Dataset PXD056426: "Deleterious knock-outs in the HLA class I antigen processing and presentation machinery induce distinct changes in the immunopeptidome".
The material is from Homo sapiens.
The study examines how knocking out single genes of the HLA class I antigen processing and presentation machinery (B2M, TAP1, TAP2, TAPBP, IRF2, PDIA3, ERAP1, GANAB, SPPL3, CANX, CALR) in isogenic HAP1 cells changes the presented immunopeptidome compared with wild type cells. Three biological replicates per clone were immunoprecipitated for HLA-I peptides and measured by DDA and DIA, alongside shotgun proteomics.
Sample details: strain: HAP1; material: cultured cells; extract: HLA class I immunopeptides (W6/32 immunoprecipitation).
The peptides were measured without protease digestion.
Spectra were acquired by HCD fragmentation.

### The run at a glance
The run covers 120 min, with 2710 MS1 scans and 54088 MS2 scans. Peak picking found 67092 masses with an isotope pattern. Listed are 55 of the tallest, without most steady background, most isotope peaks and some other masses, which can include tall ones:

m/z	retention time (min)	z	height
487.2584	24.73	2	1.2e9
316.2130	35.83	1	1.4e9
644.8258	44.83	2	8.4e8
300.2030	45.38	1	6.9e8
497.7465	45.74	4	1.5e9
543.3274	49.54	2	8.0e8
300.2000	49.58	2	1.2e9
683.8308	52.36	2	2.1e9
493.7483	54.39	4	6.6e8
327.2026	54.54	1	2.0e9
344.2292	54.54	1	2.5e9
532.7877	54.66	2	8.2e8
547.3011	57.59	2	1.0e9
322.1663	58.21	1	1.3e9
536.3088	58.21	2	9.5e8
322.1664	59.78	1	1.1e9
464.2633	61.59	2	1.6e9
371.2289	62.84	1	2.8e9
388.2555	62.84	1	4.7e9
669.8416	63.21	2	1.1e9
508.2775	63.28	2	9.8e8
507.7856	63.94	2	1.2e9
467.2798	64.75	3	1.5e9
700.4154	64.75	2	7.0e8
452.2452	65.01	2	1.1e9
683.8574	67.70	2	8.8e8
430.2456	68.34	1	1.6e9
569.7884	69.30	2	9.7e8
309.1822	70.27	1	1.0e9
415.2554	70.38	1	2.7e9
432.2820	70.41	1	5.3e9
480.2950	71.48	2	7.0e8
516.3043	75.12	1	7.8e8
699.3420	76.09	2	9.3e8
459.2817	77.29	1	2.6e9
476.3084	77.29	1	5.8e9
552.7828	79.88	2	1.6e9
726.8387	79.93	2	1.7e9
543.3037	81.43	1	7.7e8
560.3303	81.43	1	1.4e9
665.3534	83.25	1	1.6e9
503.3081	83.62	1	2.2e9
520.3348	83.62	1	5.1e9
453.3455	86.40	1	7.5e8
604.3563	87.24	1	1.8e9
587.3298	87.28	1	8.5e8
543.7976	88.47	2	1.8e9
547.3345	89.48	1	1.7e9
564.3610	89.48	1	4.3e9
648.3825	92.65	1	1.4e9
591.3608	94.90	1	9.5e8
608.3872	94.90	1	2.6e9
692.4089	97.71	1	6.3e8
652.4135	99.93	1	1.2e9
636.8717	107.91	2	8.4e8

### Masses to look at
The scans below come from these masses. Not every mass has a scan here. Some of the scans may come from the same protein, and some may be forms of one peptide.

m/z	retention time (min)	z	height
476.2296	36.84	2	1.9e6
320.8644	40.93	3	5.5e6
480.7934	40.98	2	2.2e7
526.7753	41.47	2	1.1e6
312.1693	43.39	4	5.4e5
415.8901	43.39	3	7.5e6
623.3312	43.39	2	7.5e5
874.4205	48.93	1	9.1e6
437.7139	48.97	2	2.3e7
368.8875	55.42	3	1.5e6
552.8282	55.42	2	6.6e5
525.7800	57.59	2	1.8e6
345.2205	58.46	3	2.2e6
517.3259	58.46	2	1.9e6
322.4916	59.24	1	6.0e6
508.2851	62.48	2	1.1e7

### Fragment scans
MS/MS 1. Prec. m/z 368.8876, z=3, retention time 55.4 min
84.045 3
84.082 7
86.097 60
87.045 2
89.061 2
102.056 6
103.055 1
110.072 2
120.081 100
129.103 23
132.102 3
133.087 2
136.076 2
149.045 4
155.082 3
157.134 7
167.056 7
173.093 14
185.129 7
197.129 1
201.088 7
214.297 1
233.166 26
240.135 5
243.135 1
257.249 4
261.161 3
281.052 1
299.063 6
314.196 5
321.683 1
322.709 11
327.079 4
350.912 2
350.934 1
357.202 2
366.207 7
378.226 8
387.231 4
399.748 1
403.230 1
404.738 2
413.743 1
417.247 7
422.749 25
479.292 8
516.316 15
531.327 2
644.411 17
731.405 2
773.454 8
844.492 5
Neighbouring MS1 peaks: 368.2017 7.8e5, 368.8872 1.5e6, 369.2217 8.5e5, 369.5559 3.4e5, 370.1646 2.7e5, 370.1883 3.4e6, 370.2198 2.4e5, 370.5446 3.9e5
Leading candidate: FIAEKVREI, 0.99
Source protein: RNA-binding protein Nova-2 (NOVA2, Q9UNW9)
Explained peaks: 84.045: immonium E-H2O | 84.082: immonium K-NH3 | 86.097: immonium L/I | 102.056: immonium E | 120.081: immonium F | 132.102: y1 | 157.134: internal IA-CO | 173.093: internal AE-CO | 185.129: internal IA | 201.088: internal AE | 233.166: a2 | 243.135: y2-H2O | 261.161: b2 | 314.196: y5-NH3²⁺ | 322.709: y5²⁺ | 378.226: y6-H2O²⁺ | 387.231: y6²⁺ | 417.247: y3 | 479.292: y8²⁺ | 516.316: y4 | 644.411: y5 | 773.454: y6

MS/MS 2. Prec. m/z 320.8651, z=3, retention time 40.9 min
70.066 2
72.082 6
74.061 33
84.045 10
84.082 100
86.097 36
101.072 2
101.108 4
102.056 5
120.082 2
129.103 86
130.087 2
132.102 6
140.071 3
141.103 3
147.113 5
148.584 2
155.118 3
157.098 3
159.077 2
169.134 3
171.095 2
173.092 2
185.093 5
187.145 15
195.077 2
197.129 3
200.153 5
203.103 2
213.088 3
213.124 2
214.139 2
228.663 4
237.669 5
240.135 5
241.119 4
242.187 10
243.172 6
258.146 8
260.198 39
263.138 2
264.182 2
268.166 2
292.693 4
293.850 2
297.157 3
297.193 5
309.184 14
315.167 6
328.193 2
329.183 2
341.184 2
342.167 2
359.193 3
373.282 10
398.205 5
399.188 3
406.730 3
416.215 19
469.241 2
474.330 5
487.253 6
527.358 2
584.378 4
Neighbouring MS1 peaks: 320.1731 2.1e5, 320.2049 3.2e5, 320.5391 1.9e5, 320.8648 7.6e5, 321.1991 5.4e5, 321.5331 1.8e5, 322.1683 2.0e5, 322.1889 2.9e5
Leading candidate: KETGATIKL, 0.99
Source protein: RNA-binding protein Nova-2 (NOVA2, Q9UNW9) (or a close relative)
Explained peaks: 74.061: immonium T | 84.045: immonium E-H2O | 84.082: immonium K-NH3 | 86.097: immonium L/I | 101.108: a1 | 102.056: immonium E | 132.102: y1 | 171.095: b3-H2O²⁺ | 187.145: y3²⁺ | 228.663: y4-H2O²⁺ | 237.669: y4²⁺ | 240.135: b2-H2O | 241.119: b2-NH3 | 242.187: y2-H2O | 243.172: y2-NH3 | 258.146: b2 | 260.198: y2 | 264.182: y5-H2O²⁺ | 292.693: y6-H2O²⁺ | 341.184: b3-H2O | 342.167: b3-NH3 | 359.193: b3 | 373.282: y3 | 398.205: b4-H2O | 399.188: b4-NH3 | 406.730: b8-NH3²⁺ | 416.215: b4 | 469.241: b5-H2O | 474.330: y4 | 487.253: b5 | 527.358: y5-H2O | 584.378: y6-H2O

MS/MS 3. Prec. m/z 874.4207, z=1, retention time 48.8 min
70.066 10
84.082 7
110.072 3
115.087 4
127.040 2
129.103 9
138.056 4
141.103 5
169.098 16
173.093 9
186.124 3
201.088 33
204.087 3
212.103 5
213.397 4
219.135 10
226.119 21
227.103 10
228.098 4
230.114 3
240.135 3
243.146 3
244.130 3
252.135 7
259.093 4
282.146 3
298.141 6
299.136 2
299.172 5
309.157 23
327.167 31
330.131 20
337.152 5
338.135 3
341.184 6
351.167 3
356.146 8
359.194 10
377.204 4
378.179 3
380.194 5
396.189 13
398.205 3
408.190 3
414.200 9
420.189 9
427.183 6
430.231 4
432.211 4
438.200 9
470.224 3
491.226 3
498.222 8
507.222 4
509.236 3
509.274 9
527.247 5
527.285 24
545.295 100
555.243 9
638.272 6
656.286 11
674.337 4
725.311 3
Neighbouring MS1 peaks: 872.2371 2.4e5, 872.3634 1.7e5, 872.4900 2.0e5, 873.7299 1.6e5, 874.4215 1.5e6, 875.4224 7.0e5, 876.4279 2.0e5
Leading candidate: AEEPAGTSL, 0.99
Source protein: Peroxisome assembly protein 26 (PEX26, Q7Z412)
Explained peaks: 70.066: immonium P | 141.103: internal PA-CO | 169.098: internal PA | 173.093: a2 | 201.088: b2 | 212.103: internal AGT-H2O | 219.135: y2 | 226.119: internal PAG | 227.103: internal EP | 230.114: internal AGT | 259.093: internal EE | 298.141: internal EPA | 327.167: internal PAGT | 330.131: b3 | 338.135: internal EEP-H2O | 356.146: internal EEP | 359.194: y4-H2O | 377.204: y4 | 414.200: internal PAGTS | 427.183: b4 | 430.231: y5-H2O | 470.224: a5 | 498.222: b5 | 527.247: a6 | 527.285: y6-H2O | 545.295: y6 | 555.243: b6 | 656.286: b7 | 674.337: y7 | 725.311: b8-H2O

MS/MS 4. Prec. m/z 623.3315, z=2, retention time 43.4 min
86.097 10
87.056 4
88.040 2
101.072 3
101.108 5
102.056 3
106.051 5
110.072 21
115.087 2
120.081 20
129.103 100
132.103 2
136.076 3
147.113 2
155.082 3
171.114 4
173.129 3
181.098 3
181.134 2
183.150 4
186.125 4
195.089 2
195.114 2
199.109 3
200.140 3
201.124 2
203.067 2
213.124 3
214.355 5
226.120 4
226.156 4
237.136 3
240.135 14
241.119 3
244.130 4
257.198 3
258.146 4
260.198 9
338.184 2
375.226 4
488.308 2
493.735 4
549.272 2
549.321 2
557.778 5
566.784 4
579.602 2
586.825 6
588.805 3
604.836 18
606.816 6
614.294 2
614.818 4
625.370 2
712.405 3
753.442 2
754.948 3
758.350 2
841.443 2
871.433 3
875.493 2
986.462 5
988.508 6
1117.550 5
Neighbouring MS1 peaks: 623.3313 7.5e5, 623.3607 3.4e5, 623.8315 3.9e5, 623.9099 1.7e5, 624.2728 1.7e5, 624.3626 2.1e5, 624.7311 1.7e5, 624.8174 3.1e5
Leading candidate: KEFESHLDKL, 0.99
Source protein: N-lysine methyltransferase SMYD2 (SMYD2, Q9NRG4)
Explained peaks: 86.097: immonium L/I | 88.040: immonium D | 101.108: a1 | 102.056: immonium E | 110.072: immonium H | 120.081: immonium F | 132.103: y1 | 240.135: b2-H2O | 241.119: b2-NH3 | 258.146: b2 | 260.198: y2 | 338.184: internal SHL | 375.226: y3 | 488.308: y4 | 493.735: b8²⁺ | 549.272: b9-NH3²⁺ | 557.778: b9²⁺ | 614.818: precursor-NH3²⁺ | 625.370: y5 | 712.405: y6 | 758.350: b6 | 841.443: y7 | 871.433: b7 | 986.462: b8 | 988.508: y8 | 1117.550: y9

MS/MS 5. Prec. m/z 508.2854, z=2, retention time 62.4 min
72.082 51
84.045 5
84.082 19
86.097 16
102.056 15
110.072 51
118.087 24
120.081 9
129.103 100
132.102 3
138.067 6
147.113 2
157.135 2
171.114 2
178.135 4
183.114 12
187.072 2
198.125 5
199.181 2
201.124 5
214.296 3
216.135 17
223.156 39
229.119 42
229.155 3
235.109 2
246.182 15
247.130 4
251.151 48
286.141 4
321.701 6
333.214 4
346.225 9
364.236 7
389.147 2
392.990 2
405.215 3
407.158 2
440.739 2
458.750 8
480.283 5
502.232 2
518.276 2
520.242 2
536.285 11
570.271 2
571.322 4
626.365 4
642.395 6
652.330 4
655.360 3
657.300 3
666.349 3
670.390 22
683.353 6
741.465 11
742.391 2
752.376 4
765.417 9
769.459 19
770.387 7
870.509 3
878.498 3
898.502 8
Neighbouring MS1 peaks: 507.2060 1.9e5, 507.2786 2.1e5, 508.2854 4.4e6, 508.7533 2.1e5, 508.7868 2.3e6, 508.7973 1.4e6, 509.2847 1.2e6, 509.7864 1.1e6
Leading candidate: HLIGDFSKV, 0.99
Source protein: M-phase inducer phosphatase 3 (CDC25C, P30307)
Explained peaks: 72.082: immonium V | 84.082: immonium K-NH3 | 86.097: immonium L/I | 110.072: immonium H | 118.087: y1 | 120.081: immonium F | 171.114: internal IG | 198.125: internal SK-H2O | 216.135: internal SK | 223.156: a2 | 229.155: y2-NH3 | 235.109: internal FS | 246.182: y2 | 251.151: b2 | 286.141: internal IGD | 333.214: y3 | 346.225: b3-H2O | 364.236: b3 | 407.158: internal GDFS | 440.739: b8-H2O²⁺ | 480.283: y4 | 518.276: b5-H2O | 536.285: b5 | 652.330: y6 | 655.360: a6 | 683.353: b6 | 742.391: a7 | 752.376: b7-H2O | 765.417: y7 | 770.387: b7 | 878.498: y8

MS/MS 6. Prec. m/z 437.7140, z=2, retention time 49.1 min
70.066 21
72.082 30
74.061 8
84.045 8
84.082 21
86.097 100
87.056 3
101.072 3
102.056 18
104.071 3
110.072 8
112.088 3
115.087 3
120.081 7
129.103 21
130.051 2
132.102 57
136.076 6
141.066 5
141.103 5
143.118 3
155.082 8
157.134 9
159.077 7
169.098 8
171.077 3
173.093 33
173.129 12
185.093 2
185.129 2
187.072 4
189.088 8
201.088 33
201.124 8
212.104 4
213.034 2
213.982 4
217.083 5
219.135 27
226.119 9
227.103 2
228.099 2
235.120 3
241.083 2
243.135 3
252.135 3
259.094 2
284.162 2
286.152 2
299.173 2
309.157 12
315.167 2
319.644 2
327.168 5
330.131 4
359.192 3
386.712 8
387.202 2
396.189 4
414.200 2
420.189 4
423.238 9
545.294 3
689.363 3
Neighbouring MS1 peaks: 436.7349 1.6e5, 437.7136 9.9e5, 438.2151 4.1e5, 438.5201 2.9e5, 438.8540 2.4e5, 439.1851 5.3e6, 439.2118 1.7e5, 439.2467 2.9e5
The same neutral mass as scan 3, in a different charge state and at about the same time. Shared peaks include scan 3's b2, b3, y2 and y6.
Leading candidate: AEEPAGTSL, 0.98
Source protein: Peroxisome assembly protein 26 (PEX26, Q7Z412)
Explained peaks: 70.066: immonium P | 74.061: immonium T | 84.045: immonium E-H2O | 86.097: immonium L/I | 102.056: immonium E | 132.102: y1 | 141.066: internal GT-H2O | 141.103: internal PA-CO | 159.077: internal GT | 169.098: internal PA | 171.077: internal TS-H2O | 173.093: a2 | 189.088: internal TS | 201.088: b2 | 201.124: y2-H2O | 219.135: y2 | 226.119: internal PAG | 227.103: internal EP | 241.083: internal EE-H2O | 259.094: internal EE | 327.168: internal PAGT | 330.131: b3 | 359.192: y4-H2O | 414.200: internal PAGTS | 545.294: y6

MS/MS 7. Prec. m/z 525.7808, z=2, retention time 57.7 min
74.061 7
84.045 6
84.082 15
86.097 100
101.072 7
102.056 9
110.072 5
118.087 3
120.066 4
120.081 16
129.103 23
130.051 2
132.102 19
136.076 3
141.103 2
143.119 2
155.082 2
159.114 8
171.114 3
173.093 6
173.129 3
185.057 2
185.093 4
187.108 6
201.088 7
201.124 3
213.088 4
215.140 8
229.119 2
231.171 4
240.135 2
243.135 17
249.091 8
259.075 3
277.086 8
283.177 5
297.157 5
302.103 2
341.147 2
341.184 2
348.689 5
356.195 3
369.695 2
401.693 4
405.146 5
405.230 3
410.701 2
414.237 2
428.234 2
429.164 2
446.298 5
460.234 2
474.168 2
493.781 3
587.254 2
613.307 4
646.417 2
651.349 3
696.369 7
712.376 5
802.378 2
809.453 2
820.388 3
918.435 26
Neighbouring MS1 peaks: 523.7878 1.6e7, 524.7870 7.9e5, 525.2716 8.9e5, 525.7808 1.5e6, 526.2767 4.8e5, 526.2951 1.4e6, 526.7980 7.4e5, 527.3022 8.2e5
Leading candidate: M(ox)EQSIKSVL, 0.99
Source protein: Poly(U)-binding-splicing factor PUF60 (PUF60, Q9UHX1)
Explained peaks: 84.045: immonium E-H2O | 84.082: immonium K-NH3 | 86.097: immonium L/I | 101.072: immonium Q | 102.056: immonium E | 132.102: y1 | 159.114: internal SV-CO | 173.129: internal SI-CO | 187.108: internal SV | 201.124: internal SI | 213.088: b2-CH4SO | 215.140: y4-NH3²⁺ | 231.171: y2 | 249.091: a2 | 259.075: b2-H2O | 277.086: b2 | 341.147: b3-CH4SO | 401.693: b7-H2O²⁺ | 405.146: b3 | 410.701: b7²⁺ | 446.298: y4 | 460.234: b8²⁺ | 474.168: b4-H2O | 493.781: precursor-CH4SO²⁺ | 587.254: b5-H2O | 646.417: y6 | 802.378: b7-H2O | 820.388: b7

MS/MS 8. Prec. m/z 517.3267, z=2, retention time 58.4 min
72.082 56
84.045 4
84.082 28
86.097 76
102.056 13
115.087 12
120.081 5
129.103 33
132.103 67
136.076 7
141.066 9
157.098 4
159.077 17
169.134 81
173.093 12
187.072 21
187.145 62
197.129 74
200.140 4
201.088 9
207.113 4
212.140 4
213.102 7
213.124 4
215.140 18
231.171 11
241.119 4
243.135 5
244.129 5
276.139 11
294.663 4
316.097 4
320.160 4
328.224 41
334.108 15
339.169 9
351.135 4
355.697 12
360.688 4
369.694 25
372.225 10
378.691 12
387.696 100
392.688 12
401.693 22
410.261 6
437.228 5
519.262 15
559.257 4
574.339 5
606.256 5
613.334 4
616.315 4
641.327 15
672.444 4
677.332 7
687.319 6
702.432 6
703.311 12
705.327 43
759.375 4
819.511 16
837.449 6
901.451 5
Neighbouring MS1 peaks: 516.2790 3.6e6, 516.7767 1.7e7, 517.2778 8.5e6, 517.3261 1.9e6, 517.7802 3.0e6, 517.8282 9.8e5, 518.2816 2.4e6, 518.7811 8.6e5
Leading candidate: TIFGKGIAKV, 0.35
Source protein: Potassium channel subfamily K member 2 (KCNK2, O95069), if the peptide is right
Explained peaks: 72.082: immonium V | 84.082: immonium K-NH3 | 86.097: immonium L/I | 120.081: immonium F | 187.145: a2 | 197.129: b2-H2O | 215.140: b2 | 410.261: y8²⁺ | 672.444: y7 | 819.511: y8

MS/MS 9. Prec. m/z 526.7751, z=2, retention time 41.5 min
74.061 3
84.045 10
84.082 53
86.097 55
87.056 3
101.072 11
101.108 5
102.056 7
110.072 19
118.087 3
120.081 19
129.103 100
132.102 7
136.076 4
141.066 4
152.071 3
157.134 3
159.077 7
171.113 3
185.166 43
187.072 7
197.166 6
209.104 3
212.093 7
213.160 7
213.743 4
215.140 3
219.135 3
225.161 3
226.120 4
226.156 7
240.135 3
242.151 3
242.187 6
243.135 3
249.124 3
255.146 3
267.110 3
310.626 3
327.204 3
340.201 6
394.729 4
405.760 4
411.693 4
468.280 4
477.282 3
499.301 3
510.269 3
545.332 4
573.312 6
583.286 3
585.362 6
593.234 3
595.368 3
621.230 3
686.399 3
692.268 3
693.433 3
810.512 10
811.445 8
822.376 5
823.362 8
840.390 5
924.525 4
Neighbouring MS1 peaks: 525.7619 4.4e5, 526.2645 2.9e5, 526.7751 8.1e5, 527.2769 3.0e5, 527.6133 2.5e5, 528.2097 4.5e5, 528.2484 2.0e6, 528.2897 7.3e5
Leading candidate: VIQENEHAL, 0.99
Source protein: Structural maintenance of chromosomes protein 4 (SMC4, Q9NTJ3)
Explained peaks: 84.045: immonium E-H2O | 86.097: immonium L/I | 87.056: immonium N | 101.072: immonium Q | 102.056: immonium E | 110.072: immonium H | 132.102: y1 | 185.166: a2 | 213.160: b2 | 226.120: y4-H2O²⁺ | 340.201: y3 | 411.693: y7-H2O²⁺ | 583.286: y5 | 822.376: y7-H2O | 823.362: y7-NH3 | 840.390: y7

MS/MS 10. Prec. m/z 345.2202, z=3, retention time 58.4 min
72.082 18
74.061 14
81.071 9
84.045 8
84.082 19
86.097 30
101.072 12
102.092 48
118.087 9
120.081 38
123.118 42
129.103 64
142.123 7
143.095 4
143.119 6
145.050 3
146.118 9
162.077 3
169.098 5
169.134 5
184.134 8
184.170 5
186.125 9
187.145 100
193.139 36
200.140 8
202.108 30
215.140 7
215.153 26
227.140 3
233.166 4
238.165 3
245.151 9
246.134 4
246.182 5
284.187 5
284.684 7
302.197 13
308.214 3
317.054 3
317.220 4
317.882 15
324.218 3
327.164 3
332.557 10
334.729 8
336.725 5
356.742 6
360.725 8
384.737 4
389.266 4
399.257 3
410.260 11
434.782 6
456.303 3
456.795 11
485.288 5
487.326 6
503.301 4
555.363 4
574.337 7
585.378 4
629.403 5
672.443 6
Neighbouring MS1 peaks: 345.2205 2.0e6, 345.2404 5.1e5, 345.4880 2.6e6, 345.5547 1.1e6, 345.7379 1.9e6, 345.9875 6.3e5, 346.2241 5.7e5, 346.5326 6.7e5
Leading candidate: TIFGKGIAKV, 0.99
Source protein: Potassium channel subfamily K member 2 (KCNK2, O95069)
Explained peaks: 72.082: immonium V | 74.061: a1 | 84.082: immonium K-NH3 | 86.097: immonium L/I | 118.087: y1 | 120.081: immonium F | 187.145: a2 | 215.140: b2 | 246.182: y2 | 308.214: y6²⁺ | 317.220: y3 | 336.725: y7²⁺ | 410.260: y8²⁺ | 487.326: y5 | 672.443: y7

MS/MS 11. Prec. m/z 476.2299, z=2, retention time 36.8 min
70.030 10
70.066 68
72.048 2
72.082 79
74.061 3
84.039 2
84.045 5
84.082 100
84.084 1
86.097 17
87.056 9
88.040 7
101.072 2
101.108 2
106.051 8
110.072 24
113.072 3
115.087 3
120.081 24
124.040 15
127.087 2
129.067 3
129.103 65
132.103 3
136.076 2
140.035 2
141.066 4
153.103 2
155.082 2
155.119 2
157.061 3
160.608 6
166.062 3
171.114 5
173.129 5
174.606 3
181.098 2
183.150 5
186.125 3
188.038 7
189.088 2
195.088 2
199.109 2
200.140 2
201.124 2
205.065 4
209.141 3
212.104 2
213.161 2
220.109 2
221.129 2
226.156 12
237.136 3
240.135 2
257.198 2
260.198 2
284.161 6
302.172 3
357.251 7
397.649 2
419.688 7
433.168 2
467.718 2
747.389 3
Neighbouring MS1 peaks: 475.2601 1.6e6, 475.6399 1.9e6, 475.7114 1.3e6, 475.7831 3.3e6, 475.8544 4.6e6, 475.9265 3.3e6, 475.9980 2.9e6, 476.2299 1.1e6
Leading candidate: GM(ox)DSSTPKL, 0.95
Source protein: Cell division cycle 7-related protein kinase (CDC7, O00311)
Explained peaks: 70.066: immonium P | 74.061: immonium T | 84.082: immonium K-NH3 | 86.097: immonium L/I | 88.040: immonium D | 101.108: immonium K | 132.103: y1 | 141.066: b2-CH4SO | 205.065: b2 | 260.198: y2 | 357.251: y3 | 467.718: precursor-NH3²⁺ | 747.389: y7

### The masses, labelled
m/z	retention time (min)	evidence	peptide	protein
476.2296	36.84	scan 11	GM(ox)DSSTPKL	CDC7
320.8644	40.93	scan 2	KETGATIKL	NOVA2 (or a close relative)
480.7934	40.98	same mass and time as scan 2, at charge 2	KETGATIKL	NOVA2 (or a close relative)
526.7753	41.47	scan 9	VIQENEHAL	SMC4
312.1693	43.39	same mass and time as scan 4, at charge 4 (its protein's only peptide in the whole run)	KEFESHLDKL	SMYD2 (rests on one peptide)
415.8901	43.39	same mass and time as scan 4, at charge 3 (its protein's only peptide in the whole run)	KEFESHLDKL	SMYD2 (rests on one peptide)
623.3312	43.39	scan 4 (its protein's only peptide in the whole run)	KEFESHLDKL	SMYD2 (rests on one peptide)
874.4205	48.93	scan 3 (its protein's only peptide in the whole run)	AEEPAGTSL	PEX26 (rests on one peptide)
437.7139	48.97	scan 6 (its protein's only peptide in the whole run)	AEEPAGTSL	PEX26 (rests on one peptide)
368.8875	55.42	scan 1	FIAEKVREI	NOVA2
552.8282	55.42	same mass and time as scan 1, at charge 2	FIAEKVREI	NOVA2
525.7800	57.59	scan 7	M(ox)EQSIKSVL	PUF60
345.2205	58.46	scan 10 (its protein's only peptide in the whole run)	TIFGKGIAKV	KCNK2 (rests on one peptide)
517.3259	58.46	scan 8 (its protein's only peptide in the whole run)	TIFGKGIAKV (only a guess)	KCNK2, if the peptide is right (rests on one peptide)
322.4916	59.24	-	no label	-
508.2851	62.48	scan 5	HLIGDFSKV	CDC25C

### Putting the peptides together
- Scans 1 and 2: 2 peptides of RNA-binding protein Nova-2 (NOVA2, Q9UNW9). These scans cover residues 60-68 and 98-106 of its 492 residues. 1 of the peptides could also come from a close relative.